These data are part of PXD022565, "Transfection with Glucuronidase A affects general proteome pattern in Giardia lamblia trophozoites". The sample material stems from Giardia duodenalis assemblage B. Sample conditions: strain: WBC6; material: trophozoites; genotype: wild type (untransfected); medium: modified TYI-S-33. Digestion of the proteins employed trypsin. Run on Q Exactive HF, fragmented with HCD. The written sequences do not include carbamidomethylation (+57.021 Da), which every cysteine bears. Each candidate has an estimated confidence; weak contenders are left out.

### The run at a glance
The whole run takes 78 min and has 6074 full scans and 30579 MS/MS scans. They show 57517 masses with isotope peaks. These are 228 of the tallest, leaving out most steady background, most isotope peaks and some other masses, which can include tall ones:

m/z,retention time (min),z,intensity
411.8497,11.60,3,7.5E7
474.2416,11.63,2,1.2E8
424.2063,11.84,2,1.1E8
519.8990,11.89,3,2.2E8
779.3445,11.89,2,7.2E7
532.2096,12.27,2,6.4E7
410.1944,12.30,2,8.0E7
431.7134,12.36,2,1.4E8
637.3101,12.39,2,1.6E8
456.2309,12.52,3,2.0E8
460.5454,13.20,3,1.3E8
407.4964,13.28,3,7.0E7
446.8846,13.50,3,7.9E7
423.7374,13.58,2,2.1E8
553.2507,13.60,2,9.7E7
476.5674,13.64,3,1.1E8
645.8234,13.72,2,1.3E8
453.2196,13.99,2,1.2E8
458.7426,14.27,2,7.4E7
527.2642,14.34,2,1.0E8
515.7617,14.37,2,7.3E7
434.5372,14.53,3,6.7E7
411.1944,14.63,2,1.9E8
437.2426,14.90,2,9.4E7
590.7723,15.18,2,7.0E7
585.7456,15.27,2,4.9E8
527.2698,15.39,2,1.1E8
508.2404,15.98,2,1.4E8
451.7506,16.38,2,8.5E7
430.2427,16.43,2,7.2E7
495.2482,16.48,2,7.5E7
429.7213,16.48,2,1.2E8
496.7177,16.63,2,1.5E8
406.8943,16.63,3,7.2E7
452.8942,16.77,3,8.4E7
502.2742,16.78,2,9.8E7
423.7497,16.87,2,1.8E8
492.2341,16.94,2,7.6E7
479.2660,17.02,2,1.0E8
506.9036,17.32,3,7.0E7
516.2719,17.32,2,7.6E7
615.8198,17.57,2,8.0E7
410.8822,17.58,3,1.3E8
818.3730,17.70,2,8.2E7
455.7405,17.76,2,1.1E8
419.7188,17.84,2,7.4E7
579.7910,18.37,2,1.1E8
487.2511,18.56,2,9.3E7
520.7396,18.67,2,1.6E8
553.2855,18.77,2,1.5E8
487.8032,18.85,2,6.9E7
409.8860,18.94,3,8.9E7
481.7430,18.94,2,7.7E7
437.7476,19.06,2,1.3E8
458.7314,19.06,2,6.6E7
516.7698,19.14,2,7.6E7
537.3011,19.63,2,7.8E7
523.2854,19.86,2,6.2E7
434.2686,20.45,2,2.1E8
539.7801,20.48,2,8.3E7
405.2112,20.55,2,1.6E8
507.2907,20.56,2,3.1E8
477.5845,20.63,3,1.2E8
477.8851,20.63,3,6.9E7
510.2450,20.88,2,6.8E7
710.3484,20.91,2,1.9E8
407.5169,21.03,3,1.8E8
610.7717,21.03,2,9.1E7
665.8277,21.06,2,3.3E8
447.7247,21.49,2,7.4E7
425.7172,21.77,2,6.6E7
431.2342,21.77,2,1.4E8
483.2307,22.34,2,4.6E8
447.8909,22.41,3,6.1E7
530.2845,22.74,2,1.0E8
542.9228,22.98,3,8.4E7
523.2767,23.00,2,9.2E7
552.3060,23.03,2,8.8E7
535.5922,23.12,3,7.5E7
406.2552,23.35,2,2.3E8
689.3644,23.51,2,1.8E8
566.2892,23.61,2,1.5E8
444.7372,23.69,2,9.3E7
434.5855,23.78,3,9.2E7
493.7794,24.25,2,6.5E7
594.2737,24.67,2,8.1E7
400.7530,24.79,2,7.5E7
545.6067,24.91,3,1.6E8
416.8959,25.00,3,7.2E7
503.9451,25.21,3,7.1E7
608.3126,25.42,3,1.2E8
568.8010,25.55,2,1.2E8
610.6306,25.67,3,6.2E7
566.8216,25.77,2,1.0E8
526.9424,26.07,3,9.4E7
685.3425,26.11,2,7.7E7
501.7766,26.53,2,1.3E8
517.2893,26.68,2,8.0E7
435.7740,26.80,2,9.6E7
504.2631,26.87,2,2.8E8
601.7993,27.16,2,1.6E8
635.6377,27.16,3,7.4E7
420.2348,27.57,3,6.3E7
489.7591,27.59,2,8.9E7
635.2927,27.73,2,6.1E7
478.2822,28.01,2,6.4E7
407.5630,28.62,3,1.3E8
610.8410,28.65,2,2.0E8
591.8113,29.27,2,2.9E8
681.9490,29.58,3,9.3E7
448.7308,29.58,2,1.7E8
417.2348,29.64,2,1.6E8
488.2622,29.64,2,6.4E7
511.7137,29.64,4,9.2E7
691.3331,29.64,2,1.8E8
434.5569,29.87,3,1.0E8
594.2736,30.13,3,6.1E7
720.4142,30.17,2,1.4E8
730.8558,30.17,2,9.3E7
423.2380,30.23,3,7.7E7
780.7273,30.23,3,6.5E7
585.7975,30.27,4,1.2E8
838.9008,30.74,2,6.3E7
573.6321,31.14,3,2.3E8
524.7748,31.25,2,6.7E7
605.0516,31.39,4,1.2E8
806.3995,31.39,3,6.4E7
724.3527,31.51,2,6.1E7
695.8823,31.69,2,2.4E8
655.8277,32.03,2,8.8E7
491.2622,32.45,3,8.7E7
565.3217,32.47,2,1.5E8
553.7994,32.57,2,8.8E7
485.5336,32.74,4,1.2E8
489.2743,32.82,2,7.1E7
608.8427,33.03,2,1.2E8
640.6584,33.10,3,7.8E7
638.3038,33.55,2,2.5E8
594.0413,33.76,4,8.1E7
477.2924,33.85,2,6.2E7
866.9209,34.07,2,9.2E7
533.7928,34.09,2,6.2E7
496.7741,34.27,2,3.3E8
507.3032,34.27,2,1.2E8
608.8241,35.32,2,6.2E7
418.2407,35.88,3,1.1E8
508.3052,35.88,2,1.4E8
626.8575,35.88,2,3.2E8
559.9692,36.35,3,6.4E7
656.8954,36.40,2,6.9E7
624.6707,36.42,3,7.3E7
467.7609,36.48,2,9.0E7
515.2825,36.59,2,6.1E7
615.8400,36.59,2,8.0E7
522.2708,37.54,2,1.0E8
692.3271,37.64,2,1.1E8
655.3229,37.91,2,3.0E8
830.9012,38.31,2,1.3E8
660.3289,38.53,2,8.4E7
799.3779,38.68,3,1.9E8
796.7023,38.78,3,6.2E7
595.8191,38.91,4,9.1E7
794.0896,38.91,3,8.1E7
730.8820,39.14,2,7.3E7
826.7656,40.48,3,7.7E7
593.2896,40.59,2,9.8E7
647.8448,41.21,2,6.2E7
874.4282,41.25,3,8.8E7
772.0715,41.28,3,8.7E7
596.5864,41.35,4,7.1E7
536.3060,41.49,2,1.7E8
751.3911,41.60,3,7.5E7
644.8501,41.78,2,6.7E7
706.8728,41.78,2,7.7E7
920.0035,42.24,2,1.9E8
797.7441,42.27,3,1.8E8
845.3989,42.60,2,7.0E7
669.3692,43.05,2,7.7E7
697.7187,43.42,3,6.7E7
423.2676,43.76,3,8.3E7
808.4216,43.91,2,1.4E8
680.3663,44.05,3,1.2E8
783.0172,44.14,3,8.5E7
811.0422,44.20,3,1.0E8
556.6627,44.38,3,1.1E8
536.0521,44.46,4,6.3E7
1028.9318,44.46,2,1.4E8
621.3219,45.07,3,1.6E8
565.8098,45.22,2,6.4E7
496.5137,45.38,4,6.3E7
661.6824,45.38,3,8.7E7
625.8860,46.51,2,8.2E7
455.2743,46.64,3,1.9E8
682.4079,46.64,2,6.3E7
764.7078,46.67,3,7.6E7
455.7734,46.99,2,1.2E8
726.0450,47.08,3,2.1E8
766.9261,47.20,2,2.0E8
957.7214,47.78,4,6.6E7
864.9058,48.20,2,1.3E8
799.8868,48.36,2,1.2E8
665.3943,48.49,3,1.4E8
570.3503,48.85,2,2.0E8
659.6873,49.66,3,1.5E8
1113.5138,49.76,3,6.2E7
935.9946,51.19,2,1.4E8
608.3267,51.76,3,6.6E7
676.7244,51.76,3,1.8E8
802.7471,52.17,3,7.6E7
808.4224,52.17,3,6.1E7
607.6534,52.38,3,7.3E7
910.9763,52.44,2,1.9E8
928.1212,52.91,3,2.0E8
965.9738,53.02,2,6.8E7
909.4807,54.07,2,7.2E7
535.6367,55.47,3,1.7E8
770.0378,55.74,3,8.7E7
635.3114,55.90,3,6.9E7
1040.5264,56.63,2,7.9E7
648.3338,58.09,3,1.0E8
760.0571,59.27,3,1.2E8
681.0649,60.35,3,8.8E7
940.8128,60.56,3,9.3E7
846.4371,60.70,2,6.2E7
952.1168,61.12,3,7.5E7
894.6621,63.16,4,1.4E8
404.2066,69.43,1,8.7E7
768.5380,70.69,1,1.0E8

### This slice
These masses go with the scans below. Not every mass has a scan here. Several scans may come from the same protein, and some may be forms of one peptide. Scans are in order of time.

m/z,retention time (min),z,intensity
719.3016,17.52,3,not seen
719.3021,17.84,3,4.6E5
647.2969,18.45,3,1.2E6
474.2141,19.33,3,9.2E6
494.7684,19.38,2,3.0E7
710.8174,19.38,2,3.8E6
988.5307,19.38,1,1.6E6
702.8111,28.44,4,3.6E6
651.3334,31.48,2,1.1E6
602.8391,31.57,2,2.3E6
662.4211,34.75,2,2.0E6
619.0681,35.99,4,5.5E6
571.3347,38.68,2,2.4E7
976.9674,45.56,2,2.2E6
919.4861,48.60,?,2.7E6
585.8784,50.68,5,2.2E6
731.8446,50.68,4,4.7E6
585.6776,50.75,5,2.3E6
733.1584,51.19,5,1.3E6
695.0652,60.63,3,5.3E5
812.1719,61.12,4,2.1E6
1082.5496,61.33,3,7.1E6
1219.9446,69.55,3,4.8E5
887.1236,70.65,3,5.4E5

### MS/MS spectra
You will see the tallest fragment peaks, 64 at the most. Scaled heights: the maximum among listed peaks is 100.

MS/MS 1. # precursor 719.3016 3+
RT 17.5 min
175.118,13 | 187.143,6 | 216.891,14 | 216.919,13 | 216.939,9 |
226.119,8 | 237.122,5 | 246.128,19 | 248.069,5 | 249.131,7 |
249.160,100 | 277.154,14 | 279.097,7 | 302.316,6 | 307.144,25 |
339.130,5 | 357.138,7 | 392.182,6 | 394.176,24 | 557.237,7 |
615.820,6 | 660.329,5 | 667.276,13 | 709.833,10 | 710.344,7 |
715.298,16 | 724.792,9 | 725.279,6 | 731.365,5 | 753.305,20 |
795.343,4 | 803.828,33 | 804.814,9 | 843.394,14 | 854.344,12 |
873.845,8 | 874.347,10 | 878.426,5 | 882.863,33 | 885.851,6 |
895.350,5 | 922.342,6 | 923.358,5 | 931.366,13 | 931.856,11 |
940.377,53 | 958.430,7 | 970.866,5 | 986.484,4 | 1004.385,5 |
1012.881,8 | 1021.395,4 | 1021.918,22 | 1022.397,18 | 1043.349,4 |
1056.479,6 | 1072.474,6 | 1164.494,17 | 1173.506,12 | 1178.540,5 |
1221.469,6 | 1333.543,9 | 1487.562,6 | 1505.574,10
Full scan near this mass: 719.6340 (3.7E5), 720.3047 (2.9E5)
Top hit: IYDGTTGDCTNDKGTYSCK [almost certain]
Fragment assignments: 248.069 (internal-SC), 249.160 (a2), 277.154 (b2), 279.097 (internal-YD), 307.144 (y2), 392.182 (b3), 394.176 (y3), 557.237 (y4), 667.276 (y11++), 715.298 (y6), 724.792 (y12++), 753.305 (y13++), 803.828 (y14++), 843.394 (y7), 854.344 (y15++), 873.845 (y16-H2O++), 874.347 (y16-NH3++), 882.863 (y16++), 931.366 (y17-H2O++), 931.856 (y17-NH3++), 940.377 (y17++), 958.430 (y8), 1021.918 (y18++), 1072.474 (y9), 1173.506 (y10), 1333.543 (y11), 1505.574 (y13)

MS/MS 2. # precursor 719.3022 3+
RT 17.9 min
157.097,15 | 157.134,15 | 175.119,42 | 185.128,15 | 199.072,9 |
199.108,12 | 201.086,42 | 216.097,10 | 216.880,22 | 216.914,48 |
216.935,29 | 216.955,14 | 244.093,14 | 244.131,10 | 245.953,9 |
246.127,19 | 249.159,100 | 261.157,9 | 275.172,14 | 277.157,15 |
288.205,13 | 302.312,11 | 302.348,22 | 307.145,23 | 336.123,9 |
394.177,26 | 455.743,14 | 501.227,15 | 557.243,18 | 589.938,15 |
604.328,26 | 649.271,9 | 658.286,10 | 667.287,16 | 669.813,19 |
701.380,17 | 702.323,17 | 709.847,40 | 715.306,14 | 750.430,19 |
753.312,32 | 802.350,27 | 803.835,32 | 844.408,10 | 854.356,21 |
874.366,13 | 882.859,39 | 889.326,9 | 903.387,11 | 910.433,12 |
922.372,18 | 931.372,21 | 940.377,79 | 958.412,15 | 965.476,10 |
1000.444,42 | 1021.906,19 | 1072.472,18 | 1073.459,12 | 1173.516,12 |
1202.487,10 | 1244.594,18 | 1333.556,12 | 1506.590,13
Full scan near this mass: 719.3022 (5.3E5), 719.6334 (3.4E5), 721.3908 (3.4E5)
The same precursor as scan 1 and at about the same time. Recurring here: scan 1's y11, y11++, y13++, y14++, y15++, y16++, y17++ and y18++.
Top hit: IYDGTTGDCTNDKGTYSCK [almost certain]
Fragment assignments: 216.097 (internal-TN), 244.131 (internal-DK), 249.159 (a2), 277.157 (b2), 307.145 (y2), 336.123 (internal-YDG), 394.177 (y3), 557.243 (y4), 658.286 (y5), 667.287 (y11++), 715.306 (y6), 753.312 (y13++), 803.835 (y14++), 854.356 (y15++), 874.366 (y16-NH3++), 882.859 (y16++), 931.372 (y17-H2O++), 940.377 (y17++), 958.412 (y8), 1021.906 (y18++), 1072.472 (y9), 1173.516 (y10), 1333.556 (y11)

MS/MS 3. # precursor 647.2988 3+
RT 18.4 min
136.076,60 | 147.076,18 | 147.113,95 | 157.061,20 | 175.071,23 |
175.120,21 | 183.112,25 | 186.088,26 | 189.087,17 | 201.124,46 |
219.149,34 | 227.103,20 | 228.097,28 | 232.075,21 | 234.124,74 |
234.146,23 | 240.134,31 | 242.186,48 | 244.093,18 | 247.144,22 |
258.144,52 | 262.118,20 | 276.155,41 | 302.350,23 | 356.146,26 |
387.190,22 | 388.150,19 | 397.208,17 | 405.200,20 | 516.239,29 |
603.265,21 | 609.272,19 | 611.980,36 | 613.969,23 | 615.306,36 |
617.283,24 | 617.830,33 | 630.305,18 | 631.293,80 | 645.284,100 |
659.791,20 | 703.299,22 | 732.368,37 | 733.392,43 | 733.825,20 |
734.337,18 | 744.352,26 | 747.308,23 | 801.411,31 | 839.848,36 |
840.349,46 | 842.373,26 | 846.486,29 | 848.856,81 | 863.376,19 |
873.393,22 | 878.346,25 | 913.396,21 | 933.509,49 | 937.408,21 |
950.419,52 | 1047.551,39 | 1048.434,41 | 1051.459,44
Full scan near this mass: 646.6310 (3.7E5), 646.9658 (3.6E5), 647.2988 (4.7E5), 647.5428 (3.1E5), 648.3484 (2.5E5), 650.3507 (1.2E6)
Top hit: LKYESEHTSMTPEEEK with an M+2 precursor [almost certain]
Fragment assignments: 136.076 (imm. Y), 147.113 (y1), 189.087 (internal-TS), 227.103 (internal-PE), 242.186 (b2), 258.144 (y2-H2O), 276.155 (y2), 356.146 (internal-PEE), 387.190 (y3-H2O), 405.200 (y3), 516.239 (y4-H2O), 631.293 (y5), 645.284 (b11-H2O++), 732.368 (b6-H2O), 839.848 (y14-H2O++), 840.349 (y14-NH3++), 848.856 (y14++), 863.376 (y7), 950.419 (y8), 1051.459 (y9)

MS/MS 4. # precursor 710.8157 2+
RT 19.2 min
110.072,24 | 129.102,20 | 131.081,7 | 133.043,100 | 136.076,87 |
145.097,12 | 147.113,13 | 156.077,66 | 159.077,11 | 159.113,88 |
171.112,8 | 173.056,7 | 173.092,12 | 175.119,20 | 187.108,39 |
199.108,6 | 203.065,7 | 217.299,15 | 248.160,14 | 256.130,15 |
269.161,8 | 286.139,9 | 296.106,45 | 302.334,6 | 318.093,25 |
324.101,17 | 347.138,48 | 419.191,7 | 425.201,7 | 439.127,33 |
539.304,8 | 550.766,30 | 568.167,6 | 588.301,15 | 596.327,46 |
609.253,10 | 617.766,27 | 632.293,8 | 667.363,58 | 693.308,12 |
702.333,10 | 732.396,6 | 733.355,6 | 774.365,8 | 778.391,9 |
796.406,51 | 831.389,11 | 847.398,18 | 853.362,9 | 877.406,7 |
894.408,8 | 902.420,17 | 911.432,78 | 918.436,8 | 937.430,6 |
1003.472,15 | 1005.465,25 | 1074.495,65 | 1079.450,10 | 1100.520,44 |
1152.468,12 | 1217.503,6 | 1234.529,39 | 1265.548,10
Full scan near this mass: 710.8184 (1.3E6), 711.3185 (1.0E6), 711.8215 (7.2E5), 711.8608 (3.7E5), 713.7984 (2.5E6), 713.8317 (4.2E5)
Top hit: SVCYDEAGNRLH [almost certain]
Fragment assignments: 110.072 (imm. H), 133.043 (imm. C(cam)), 136.076 (imm. Y), 156.077 (y1), 159.113 (a2), 187.108 (b2), 269.161 (y2), 296.106 (internal-CY-CO), 324.101 (internal-CY), 347.138 (b3), 439.127 (internal-CYD), 539.304 (y4), 568.167 (internal-CYDE), 596.327 (y5), 609.253 (y10-NH3++), 617.766 (y10++), 667.363 (y6), 778.391 (y7-H2O), 796.406 (y7), 894.408 (y8-NH3), 911.432 (y8), 1074.495 (y9), 1152.468 (b10), 1217.503 (y10-NH3), 1234.529 (y10), 1265.548 (b11)

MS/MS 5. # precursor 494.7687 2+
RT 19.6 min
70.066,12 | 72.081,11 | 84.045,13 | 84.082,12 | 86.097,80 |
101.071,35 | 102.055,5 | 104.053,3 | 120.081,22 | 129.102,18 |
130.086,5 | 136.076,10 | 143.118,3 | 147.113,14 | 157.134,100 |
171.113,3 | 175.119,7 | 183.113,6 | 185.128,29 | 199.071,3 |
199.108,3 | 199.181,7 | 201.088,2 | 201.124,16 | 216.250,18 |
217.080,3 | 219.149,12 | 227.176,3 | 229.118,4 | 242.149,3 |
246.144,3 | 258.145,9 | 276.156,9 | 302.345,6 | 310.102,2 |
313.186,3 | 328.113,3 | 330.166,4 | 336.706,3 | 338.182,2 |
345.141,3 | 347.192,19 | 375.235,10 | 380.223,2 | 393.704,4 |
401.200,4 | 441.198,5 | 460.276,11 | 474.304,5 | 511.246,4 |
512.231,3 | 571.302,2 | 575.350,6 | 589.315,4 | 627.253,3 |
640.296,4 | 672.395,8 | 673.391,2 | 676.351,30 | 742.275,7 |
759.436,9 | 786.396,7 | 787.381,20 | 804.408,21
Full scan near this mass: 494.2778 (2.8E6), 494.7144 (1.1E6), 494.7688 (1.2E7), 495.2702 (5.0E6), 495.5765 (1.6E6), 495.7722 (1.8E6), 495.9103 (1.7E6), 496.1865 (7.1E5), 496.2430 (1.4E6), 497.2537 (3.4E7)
Top hit: ALQSELAEK [almost certain]
Fragment assignments: 84.045 (imm. E-H2O), 84.082 (imm. K-NH3), 86.097 (imm. L/I), 101.071 (imm. Q), 102.055 (imm. E), 129.102 (y1-H2O), 130.086 (y1-NH3), 147.113 (y1), 157.134 (a2), 185.128 (b2), 199.071 (internal-SE-H2O), 201.088 (internal-AE), 217.080 (internal-SE), 242.149 (internal-LQ), 258.145 (y2-H2O), 276.156 (y2), 313.186 (b3), 330.166 (y3-NH3), 345.141 (internal-QSE), 347.192 (y3), 393.704 (y7-H2O++), 401.200 (internal-SELA), 460.276 (y4), 511.246 (b5-H2O), 512.231 (b5-NH3), 571.302 (y5-H2O), 589.315 (y5), 676.351 (y6), 786.396 (y7-H2O), 787.381 (y7-NH3), 804.408 (y7)
Likely also present: EVSPTVVTR, charge 2, m/z 494.28; its peaks: 175.119 (y1), 229.118 (b2), 375.235 (y3), 474.304 (y4), 575.350 (y5), 759.436 (y7)

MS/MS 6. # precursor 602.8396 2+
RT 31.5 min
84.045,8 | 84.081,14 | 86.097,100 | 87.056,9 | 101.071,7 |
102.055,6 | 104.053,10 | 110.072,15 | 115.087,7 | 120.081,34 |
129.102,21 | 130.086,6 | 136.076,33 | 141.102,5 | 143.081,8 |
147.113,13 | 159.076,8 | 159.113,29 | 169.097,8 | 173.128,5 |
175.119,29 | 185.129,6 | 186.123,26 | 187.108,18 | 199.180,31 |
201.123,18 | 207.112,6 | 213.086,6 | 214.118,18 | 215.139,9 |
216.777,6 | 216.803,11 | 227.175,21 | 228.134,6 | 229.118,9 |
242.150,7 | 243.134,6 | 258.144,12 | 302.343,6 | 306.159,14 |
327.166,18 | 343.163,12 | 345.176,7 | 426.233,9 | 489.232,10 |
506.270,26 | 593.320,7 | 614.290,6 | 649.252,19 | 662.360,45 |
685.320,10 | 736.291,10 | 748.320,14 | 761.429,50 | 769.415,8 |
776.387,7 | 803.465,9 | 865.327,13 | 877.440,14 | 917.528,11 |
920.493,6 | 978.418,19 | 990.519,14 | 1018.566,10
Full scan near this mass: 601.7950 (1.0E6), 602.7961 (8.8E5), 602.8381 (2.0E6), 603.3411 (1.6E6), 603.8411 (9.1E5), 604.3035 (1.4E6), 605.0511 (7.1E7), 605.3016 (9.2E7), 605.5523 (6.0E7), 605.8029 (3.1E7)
Top hit: SVTGVVGVPAYR [almost certain]
Fragment assignments: 136.076 (imm. Y), 159.113 (a2), 169.097 (b2-H2O), 175.119 (y1), 187.108 (b2), 258.144 (internal-VTG), 327.166 (b4-H2O), 345.176 (b4), 426.233 (b5-H2O), 506.270 (y4), 662.360 (y6), 761.429 (y7), 1018.566 (y10)

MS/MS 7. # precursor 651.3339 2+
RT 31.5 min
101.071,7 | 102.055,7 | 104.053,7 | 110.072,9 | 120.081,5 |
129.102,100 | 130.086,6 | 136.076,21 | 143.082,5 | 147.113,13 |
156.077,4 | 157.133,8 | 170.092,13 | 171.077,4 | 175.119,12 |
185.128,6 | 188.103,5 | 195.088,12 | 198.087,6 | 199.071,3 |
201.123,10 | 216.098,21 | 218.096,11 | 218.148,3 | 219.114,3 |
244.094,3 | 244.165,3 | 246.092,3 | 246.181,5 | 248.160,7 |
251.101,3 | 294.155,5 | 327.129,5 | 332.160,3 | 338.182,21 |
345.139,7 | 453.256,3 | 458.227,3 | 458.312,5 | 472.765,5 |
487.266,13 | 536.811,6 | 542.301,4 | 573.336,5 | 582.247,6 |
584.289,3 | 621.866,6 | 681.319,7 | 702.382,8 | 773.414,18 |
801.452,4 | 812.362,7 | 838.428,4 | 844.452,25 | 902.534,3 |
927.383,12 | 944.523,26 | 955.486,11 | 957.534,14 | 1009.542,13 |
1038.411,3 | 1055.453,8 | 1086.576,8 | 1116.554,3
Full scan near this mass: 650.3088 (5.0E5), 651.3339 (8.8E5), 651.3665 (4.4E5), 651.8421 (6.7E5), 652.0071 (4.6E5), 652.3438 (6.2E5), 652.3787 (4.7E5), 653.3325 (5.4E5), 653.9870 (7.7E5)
Top hit: NTELAAEDAVLR [highly likely]
Fragment assignments: 102.055 (imm. E), 175.119 (y1), 188.103 (a2), 198.087 (b2-H2O), 199.071 (b2-NH3), 216.098 (b2), 327.129 (b3-H2O), 345.139 (b3), 458.227 (b4), 458.312 (y4), 573.336 (y5), 702.382 (y6), 773.414 (y7), 844.452 (y8), 957.534 (y9), 1086.576 (y10)

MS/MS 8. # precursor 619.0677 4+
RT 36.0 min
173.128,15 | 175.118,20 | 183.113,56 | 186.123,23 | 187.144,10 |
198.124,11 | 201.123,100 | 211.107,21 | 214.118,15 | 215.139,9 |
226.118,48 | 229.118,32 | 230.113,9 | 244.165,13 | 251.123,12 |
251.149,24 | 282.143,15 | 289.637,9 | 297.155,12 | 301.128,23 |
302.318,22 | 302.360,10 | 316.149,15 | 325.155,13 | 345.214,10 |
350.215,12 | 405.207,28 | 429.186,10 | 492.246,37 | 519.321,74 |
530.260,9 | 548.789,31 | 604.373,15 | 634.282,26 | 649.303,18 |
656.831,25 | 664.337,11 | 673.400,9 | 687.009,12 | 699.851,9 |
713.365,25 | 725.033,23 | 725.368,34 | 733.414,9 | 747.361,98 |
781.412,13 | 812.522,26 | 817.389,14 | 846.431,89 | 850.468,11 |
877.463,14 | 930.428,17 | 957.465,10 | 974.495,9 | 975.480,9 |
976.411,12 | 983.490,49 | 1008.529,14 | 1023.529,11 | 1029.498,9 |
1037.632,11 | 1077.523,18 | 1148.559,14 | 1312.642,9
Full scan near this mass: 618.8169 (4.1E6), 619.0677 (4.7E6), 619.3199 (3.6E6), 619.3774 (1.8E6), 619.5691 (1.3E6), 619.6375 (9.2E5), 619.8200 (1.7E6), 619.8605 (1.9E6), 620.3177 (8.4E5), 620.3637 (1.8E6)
Top hit: unidentified

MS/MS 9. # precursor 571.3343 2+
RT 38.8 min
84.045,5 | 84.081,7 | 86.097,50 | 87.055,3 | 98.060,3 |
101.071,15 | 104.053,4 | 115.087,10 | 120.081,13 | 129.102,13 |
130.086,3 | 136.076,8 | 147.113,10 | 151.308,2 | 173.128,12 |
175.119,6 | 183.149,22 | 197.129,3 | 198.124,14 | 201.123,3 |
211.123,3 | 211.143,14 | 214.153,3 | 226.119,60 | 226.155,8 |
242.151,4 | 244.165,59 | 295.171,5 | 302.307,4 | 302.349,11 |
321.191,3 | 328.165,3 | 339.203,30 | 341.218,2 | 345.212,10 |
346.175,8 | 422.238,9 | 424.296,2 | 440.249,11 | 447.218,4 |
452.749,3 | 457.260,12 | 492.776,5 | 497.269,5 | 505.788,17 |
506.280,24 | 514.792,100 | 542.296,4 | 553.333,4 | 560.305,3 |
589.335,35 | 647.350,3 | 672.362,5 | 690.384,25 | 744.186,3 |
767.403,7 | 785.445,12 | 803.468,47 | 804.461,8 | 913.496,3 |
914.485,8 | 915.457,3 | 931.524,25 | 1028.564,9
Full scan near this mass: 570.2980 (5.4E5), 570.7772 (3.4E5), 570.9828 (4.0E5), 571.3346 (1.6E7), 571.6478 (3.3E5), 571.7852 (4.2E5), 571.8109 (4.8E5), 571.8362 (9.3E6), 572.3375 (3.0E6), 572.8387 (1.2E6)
Top hit: IPQLTPFTPK [almost certain]
Fragment assignments: 84.045 (imm. Q-NH3), 84.081 (imm. K-NH3), 86.097 (imm. L/I), 101.071 (imm. Q), 120.081 (imm. F), 129.102 (y1-H2O), 130.086 (y1-NH3), 147.113 (y1), 183.149 (a2), 198.124 (internal-PQ-CO), 211.143 (b2), 214.153 (internal-QL-CO), 226.119 (internal-PQ), 226.155 (y2-H2O), 242.151 (internal-QL), 244.165 (y2), 295.171 (y5++), 321.191 (b3-H2O), 328.165 (internal-TPF-H2O), 339.203 (b3), 345.212 (y3), 346.175 (internal-TPF), 440.249 (internal-PQLT), 457.260 (y8-H2O++), 505.788 (y9-H2O++), 506.280 (y9-NH3++), 514.792 (y9++), 553.333 (b5), 589.335 (y5), 690.384 (y6), 803.468 (y7), 931.524 (y8)

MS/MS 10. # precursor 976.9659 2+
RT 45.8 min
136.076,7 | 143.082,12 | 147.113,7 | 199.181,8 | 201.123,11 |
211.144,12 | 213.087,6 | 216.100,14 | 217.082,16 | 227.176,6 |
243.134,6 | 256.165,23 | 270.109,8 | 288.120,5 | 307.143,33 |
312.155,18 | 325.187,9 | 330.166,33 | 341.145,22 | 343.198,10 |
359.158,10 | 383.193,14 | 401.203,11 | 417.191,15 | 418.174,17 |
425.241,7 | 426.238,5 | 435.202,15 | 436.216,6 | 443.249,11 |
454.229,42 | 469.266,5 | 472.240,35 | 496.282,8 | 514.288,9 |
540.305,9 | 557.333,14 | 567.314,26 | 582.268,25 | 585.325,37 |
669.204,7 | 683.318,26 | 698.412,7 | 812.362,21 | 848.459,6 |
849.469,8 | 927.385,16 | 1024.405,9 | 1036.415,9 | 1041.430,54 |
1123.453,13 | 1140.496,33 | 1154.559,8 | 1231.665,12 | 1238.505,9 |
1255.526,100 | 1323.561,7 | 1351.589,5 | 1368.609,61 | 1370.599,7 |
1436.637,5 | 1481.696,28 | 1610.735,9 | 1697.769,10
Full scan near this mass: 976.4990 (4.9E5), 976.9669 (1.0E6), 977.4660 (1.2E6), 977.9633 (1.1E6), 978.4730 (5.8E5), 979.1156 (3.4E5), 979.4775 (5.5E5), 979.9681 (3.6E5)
Top hit: AALSELIDVNDETFQCK [almost certain]
Fragment assignments: 143.082 (b2), 147.113 (y1), 199.181 (internal-LI-CO), 201.123 (internal-LS), 217.082 (internal-SE), 227.176 (internal-LI), 243.134 (internal-EL), 256.165 (b3), 307.143 (y2), 312.155 (internal-LSE-H2O), 325.187 (b4-H2O), 330.166 (internal-LSE), 343.198 (b4), 401.203 (internal-ALSE), 417.191 (y3-H2O), 418.174 (y3-NH3), 435.202 (y3), 443.249 (internal-LSEL), 454.229 (b5-H2O), 472.240 (b5), 557.333 (a6), 567.314 (b6-H2O), 582.268 (y4), 585.325 (b6), 683.318 (y5), 698.412 (b7), 812.362 (y6), 927.385 (y7), 1024.405 (y8-NH3), 1041.430 (y8), 1140.496 (y9), 1238.505 (y10-NH3), 1255.526 (y10), 1351.589 (y11-NH3), 1368.609 (y11), 1481.696 (y12), 1610.735 (y13), 1697.769 (y14)

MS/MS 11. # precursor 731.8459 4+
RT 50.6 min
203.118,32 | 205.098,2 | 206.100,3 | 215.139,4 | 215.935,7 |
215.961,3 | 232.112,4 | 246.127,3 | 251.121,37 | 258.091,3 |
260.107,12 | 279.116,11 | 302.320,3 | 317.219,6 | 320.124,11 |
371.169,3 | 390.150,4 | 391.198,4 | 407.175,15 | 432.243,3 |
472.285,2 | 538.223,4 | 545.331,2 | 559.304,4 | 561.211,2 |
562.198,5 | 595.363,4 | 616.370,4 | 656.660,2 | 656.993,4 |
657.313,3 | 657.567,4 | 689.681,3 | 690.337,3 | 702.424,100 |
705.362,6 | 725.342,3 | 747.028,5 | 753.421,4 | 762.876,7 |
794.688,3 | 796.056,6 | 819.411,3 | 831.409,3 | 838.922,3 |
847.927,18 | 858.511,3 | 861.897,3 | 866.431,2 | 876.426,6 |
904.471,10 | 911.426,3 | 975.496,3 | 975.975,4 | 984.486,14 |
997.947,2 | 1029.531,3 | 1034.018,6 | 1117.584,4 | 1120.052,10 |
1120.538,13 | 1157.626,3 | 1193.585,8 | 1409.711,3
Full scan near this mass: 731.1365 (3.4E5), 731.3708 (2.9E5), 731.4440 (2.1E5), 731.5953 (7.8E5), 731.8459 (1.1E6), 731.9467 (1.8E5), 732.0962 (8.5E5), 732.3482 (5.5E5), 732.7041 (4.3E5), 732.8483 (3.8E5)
Top hit: FMQMFGDVCLGIDHDKFEHALDAVK with an M+1 precursor [almost certain]
Fragment assignments: 205.098 (internal-FG), 232.112 (internal-MQ-CO), 251.121 (a2), 260.107 (internal-MQ), 279.116 (b2), 317.219 (y3), 320.124 (internal-FGD), 390.150 (b3-NH3), 391.198 (internal-DKF), 407.175 (b3), 432.243 (y4), 538.223 (b4), 545.331 (y5), 616.370 (y6), 656.660 (y17+++), 656.993 (y17+++ isotope), 689.681 (y18+++), 705.362 (y12++), 747.028 (y20+++), 753.421 (y7), 762.876 (y13++), 796.056 (y21+++), 819.411 (y14++), 838.922 (y15-H2O++), 847.927 (y15++), 904.471 (y16++), 975.496 (y17-H2O++), 975.975 (y17-NH3++), 984.486 (y17++), 1029.531 (y9), 1034.018 (y18++), 1120.052 (y20++), 1157.626 (y10), 1193.585 (y21++), 1409.711 (y12)

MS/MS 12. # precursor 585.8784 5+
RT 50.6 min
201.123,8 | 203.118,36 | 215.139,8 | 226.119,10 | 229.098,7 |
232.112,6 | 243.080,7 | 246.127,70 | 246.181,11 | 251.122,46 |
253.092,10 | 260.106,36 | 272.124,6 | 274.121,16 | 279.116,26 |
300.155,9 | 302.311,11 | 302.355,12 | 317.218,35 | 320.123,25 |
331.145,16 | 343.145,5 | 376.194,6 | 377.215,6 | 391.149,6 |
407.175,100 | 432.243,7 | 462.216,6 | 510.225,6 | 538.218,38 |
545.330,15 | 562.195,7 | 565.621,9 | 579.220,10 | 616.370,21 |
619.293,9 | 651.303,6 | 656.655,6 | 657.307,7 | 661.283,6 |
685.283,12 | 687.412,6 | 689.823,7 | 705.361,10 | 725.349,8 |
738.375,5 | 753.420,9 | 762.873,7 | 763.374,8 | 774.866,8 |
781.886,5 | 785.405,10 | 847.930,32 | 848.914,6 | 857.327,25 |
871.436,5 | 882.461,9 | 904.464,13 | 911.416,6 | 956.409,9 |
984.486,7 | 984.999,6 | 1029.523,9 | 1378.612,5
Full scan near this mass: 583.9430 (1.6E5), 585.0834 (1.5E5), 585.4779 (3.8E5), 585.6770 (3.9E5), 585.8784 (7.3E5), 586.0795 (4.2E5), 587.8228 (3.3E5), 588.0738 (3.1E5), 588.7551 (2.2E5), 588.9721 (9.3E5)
Top hit: FMQMFGDVCLGIDHDKFEHALDAVK with an M+2 precursor [almost certain]
Fragment assignments: 232.112 (internal-MQ-CO), 246.127 (internal-CL-CO), 246.181 (y2), 251.122 (a2), 253.092 (internal-DH), 260.106 (internal-MQ), 272.124 (internal-GDV), 274.121 (internal-CL), 279.116 (b2), 300.155 (internal-ALD), 317.218 (y3), 320.123 (internal-FGD), 331.145 (internal-CLG), 377.215 (y7++), 391.149 (internal-MQM), 407.175 (b3), 432.243 (y4), 538.218 (b4), 545.330 (y5), 565.621 (y15+++), 616.370 (y6), 656.655 (y17+++), 685.283 (b5), 705.361 (y12++), 753.420 (y7), 762.873 (y13++), 763.374 (y13++ isotope), 847.930 (y15++), 857.327 (b7), 882.461 (y8), 904.464 (y16++), 956.409 (b8), 984.486 (y17++), 1029.523 (y9)

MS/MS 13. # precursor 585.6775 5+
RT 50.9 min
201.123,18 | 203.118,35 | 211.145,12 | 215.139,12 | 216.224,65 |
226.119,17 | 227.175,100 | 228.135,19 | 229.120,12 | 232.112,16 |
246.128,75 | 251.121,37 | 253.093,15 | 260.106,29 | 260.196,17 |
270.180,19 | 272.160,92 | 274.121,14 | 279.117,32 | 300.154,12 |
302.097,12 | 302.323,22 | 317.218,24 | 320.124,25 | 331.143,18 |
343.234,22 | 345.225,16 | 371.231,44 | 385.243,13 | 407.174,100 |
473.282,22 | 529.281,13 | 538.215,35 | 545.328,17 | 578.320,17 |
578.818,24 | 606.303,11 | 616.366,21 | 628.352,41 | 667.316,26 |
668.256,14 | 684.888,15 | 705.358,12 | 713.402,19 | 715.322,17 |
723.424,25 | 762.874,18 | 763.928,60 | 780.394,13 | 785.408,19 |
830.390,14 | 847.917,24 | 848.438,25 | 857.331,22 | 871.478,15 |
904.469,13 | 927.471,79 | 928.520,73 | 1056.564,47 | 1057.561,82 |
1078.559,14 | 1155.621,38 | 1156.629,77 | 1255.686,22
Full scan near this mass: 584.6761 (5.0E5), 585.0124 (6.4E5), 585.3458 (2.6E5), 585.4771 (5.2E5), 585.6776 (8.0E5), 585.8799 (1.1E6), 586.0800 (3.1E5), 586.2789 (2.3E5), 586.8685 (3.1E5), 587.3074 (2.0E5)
Top hit: FMQMFGDVCLGIDHDKFEHALDAVK with an M+1 precursor [highly likely]
Fragment assignments: 251.121 (a2), 279.117 (b2), 317.218 (y3), 407.174 (b3), 538.215 (b4), 545.328 (y5), 616.366 (y6), 668.256 (b5-NH3), 705.358 (y12++), 762.874 (y13++), 857.331 (b7), 904.469 (y16++)

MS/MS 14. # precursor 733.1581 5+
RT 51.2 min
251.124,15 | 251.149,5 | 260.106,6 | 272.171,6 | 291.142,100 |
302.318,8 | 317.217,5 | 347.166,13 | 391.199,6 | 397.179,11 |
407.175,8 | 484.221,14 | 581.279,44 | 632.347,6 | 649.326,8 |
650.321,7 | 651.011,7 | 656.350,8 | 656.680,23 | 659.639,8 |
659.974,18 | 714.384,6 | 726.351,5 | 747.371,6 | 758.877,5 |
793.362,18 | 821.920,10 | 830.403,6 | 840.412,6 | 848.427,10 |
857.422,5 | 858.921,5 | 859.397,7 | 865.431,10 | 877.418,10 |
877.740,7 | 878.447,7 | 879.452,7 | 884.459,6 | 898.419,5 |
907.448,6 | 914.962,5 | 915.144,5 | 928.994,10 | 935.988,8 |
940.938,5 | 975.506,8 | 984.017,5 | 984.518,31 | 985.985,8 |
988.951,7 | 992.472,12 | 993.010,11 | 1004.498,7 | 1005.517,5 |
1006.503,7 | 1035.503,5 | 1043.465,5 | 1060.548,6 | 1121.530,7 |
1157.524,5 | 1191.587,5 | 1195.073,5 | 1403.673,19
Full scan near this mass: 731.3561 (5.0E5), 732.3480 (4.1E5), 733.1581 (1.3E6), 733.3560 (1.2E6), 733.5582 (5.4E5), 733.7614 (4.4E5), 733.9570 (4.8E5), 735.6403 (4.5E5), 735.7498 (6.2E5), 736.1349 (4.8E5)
Top hit: EKYNTDFYILDKFPLNARPFYTMPDPHDGR with an M+1 precursor [about even]
Fragment assignments: 291.142 (y5++), 347.166 (y3), 391.199 (internal-DKF), 397.179 (y7++), 484.221 (y4), 581.279 (y5), 793.362 (y7), 830.403 (y14++), 879.452 (b21+++), 992.472 (y17++), 1043.465 (b8-H2O), 1121.530 (y19-NH3++), 1157.524 (b9-NH3)

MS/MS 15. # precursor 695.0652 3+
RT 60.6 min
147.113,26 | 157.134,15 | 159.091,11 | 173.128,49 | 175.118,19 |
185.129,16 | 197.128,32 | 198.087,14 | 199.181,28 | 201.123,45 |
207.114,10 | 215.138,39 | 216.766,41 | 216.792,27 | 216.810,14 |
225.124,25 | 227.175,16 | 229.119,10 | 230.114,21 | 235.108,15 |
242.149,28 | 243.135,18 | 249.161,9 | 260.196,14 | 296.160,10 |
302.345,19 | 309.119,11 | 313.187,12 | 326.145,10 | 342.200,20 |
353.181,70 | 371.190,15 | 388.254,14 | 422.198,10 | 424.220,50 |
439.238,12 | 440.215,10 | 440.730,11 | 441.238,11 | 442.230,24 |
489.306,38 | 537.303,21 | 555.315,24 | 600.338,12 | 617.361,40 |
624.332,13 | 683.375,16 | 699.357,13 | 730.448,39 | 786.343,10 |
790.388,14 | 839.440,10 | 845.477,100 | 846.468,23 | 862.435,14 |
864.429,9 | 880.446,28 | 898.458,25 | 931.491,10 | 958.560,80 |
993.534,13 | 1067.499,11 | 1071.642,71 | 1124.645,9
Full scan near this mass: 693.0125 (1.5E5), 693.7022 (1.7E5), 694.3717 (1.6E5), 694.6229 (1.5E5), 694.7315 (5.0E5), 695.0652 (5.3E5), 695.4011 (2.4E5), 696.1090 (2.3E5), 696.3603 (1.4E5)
Top hit: ELQALQQSILLDIQTQLK with an M+1 precursor [almost certain]
Fragment assignments: 147.113 (y1), 157.134 (internal-AL-CO), 173.128 (internal-SI-CO), 185.129 (internal-AL), 199.181 (internal-IL-CO), 201.123 (internal-SI), 215.138 (a2), 225.124 (b2-H2O), 227.175 (internal-IL), 229.119 (internal-LD), 230.114 (internal-QT), 242.149 (internal-LQ), 243.135 (b2), 260.196 (y2), 313.187 (internal-LQA), 353.181 (b3-H2O), 371.190 (b3), 388.254 (y3), 424.220 (b4-H2O), 442.230 (b4), 489.306 (y4), 537.303 (b5-H2O), 555.315 (b5), 600.338 (y5-NH3), 617.361 (y5), 683.375 (b6), 730.448 (y6), 845.477 (y7), 880.446 (b8-H2O), 898.458 (b8), 958.560 (y8), 993.534 (b9-H2O), 1071.642 (y9), 1124.645 (b10)

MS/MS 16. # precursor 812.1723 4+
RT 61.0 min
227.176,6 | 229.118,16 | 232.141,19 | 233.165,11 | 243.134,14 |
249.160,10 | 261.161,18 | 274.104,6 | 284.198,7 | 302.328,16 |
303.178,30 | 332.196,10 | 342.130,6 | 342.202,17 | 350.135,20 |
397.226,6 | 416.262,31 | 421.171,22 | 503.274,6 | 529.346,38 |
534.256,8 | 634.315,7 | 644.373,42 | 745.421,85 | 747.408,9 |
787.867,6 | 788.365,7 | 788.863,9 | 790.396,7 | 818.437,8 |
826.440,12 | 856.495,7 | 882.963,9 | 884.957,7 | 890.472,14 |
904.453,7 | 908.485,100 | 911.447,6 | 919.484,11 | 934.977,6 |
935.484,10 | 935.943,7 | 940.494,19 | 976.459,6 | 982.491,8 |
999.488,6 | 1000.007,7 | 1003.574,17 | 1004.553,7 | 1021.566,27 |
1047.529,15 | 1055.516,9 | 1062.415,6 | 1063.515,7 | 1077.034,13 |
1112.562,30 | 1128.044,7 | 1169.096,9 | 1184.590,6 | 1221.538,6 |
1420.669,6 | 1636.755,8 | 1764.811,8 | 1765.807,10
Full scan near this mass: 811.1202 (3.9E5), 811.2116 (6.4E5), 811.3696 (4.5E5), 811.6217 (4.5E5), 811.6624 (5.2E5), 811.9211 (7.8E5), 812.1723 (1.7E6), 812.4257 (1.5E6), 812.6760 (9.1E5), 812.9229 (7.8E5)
Top hit: LFAKPWLFPHLGEDLDTDGALYTDILAGR with an M+1 precursor [almost certain]
Fragment assignments: 227.176 (internal-IL), 229.118 (internal-DL), 232.141 (y2), 233.165 (a2), 261.161 (b2), 274.104 (internal-TDG), 303.178 (y3), 332.196 (b3), 342.202 (internal-DIL), 397.226 (internal-PWL), 416.262 (y4), 529.346 (y5), 644.373 (y6), 745.421 (y7), 826.440 (b14++), 856.495 (b7), 882.963 (b15++), 890.472 (y8-H2O), 908.485 (y8), 940.494 (b16++), 982.491 (b17-NH3++), 1003.574 (b8), 1004.553 (y9-NH3), 1021.566 (y9), 1077.034 (b19++), 1112.562 (b20++), 1169.096 (b21++)

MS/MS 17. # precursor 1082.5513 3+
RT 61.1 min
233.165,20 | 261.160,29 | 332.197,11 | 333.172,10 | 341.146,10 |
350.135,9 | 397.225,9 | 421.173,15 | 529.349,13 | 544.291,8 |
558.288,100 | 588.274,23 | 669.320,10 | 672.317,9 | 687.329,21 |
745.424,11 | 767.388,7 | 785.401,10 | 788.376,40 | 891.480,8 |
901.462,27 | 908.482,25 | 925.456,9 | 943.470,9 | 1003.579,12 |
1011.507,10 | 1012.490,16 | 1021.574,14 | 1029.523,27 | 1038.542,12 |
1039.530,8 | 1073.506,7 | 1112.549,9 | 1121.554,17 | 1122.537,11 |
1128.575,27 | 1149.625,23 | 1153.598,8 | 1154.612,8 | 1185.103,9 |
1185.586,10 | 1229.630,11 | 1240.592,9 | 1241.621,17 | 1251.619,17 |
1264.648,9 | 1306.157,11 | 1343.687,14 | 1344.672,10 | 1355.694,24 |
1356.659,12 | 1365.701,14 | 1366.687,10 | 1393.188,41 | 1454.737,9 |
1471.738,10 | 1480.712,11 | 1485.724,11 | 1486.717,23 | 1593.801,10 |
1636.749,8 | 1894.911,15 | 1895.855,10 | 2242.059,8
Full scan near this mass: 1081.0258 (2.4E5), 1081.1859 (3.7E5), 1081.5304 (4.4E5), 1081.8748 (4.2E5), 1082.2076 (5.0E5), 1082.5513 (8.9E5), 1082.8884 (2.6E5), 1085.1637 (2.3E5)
Top hit: LFAKPWLFPHLGEDLDTDGALYTDILAGR with an M+1 precursor [highly likely]
Fragment assignments: 233.165 (a2), 261.160 (b2), 332.197 (b3), 397.225 (internal-PWL), 529.349 (y5), 544.291 (internal-PWLF), 745.424 (y7), 908.482 (y8), 1003.579 (b8), 1021.574 (y9), 1039.530 (b18-H2O++), 1112.549 (b20++), 1121.554 (y21++), 1149.625 (y11), 1241.621 (b22-H2O++), 1251.619 (y23++), 1264.648 (y12), 1344.672 (y24++), 1365.701 (y13), 1393.188 (y25++), 1471.738 (b26++), 1480.712 (y14), 1593.801 (y15), 1894.911 (y18), 2242.059 (y21)

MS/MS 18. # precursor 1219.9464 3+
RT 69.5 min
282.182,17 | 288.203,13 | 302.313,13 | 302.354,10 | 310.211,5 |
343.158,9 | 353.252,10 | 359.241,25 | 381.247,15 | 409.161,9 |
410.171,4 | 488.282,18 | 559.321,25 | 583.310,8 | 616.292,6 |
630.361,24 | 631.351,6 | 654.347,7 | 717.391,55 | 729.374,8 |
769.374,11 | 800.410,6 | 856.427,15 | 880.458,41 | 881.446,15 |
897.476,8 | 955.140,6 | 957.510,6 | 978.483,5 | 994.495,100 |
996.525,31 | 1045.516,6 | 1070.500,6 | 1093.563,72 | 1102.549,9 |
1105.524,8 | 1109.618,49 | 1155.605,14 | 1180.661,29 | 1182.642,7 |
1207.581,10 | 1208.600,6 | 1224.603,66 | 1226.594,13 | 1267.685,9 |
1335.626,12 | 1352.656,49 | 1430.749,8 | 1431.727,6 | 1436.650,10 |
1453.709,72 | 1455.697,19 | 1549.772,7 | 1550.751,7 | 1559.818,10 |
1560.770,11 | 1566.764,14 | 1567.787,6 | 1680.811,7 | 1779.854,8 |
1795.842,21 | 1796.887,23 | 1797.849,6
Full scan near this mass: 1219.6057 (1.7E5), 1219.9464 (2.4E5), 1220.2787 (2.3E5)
Top hit: APLVSDADKVIASYESTIDNLTQMVNYSAAEALR with an M+2 precursor [almost certain]
Fragment assignments: 282.182 (b3), 288.203 (y2), 310.211 (internal-PLV), 343.158 (internal-IDN), 353.252 (a4), 359.241 (y3), 381.247 (b4), 488.282 (y4), 559.321 (y5), 583.310 (b6), 630.361 (y6), 654.347 (b7), 717.391 (y7), 769.374 (b8), 880.458 (y8), 897.476 (b9), 994.495 (y9), 996.525 (b10), 1045.516 (b20++), 1093.563 (y10), 1109.618 (b11), 1180.661 (b12), 1207.581 (y11-NH3), 1224.603 (y11), 1267.685 (b13), 1335.626 (y12-NH3), 1352.656 (y12), 1430.749 (b14), 1453.709 (y13), 1549.772 (y14-NH3), 1559.818 (b15), 1680.811 (y15), 1795.842 (y16)

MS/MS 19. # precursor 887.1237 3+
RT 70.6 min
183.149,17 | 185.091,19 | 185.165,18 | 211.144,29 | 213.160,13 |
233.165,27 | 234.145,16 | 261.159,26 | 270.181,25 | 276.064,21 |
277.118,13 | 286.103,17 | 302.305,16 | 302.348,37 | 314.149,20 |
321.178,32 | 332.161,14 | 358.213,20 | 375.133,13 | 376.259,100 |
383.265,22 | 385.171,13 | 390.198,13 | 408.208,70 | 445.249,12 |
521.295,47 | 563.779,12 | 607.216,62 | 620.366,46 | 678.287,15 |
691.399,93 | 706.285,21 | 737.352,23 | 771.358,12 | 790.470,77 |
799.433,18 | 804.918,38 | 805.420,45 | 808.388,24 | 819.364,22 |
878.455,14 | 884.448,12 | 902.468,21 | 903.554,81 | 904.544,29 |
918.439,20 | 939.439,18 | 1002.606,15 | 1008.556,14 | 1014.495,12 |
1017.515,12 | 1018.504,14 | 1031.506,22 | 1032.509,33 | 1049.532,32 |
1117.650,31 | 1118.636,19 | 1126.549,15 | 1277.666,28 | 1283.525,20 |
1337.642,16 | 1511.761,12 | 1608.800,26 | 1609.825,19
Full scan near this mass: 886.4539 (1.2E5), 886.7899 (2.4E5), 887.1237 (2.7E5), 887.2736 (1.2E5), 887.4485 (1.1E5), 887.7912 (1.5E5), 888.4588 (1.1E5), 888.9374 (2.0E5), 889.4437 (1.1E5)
Top hit: LFETNSPLFPSFCDVLVAVISSSK with an M+2 precursor [almost certain]
Fragment assignments: 183.149 (internal-PL-CO), 185.091 (internal-SP), 185.165 (internal-VL-CO), 211.144 (internal-PL), 213.160 (internal-VL), 233.165 (a2), 234.145 (y2), 261.159 (b2), 270.181 (internal-VAV), 276.064 (internal-CD), 277.118 (internal-FE), 314.149 (internal-FPS-H2O), 321.178 (y3), 332.161 (internal-FPS), 358.213 (internal-PLF), 375.133 (internal-CDV), 383.265 (internal-VLVA), 390.198 (b3), 408.208 (y4), 521.295 (y5), 607.216 (internal-PSFCD), 620.366 (y6), 691.399 (y7), 706.285 (internal-PSFCDV), 771.358 (b7-H2O), 790.470 (y8), 804.918 (y15++), 805.420 (y15++ isotope), 878.455 (y16++), 884.448 (b8-H2O), 902.468 (b8), 903.554 (y9), 1002.606 (y10), 1031.506 (b9-H2O), 1032.509 (b9-NH3), 1049.532 (b9), 1117.650 (y11), 1277.666 (y12), 1511.761 (y14)

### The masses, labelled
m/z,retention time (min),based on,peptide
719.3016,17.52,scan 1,IYDGTTGDCTNDKGTYSCK
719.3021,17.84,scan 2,IYDGTTGDCTNDKGTYSCK
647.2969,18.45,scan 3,LKYESEHTSMTPEEEK with an M+2 precursor
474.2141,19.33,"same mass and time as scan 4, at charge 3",SVCYDEAGNRLH
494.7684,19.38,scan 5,ALQSELAEK
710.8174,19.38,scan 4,SVCYDEAGNRLH
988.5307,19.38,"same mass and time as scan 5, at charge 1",ALQSELAEK
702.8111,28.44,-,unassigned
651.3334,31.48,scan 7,NTELAAEDAVLR
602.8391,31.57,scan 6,SVTGVVGVPAYR
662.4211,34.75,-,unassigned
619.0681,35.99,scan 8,unassigned
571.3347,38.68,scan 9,IPQLTPFTPK
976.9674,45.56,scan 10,AALSELIDVNDETFQCK
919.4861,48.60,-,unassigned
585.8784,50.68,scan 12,FMQMFGDVCLGIDHDKFEHALDAVK with an M+2 precursor
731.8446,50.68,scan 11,FMQMFGDVCLGIDHDKFEHALDAVK with an M+1 precursor
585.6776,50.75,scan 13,FMQMFGDVCLGIDHDKFEHALDAVK with an M+1 precursor
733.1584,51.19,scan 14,EKYNTDFYILDKFPLNARPFYTMPDPHDGR with an M+1 precursor (uncertain)
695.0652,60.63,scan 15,ELQALQQSILLDIQTQLK with an M+1 precursor
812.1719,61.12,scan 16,LFAKPWLFPHLGEDLDTDGALYTDILAGR with an M+1 precursor
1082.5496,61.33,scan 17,LFAKPWLFPHLGEDLDTDGALYTDILAGR with an M+1 precursor
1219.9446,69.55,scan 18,APLVSDADKVIASYESTIDNLTQMVNYSAAEALR with an M+2 precursor
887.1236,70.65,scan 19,LFETNSPLFPSFCDVLVAVISSSK with an M+2 precursor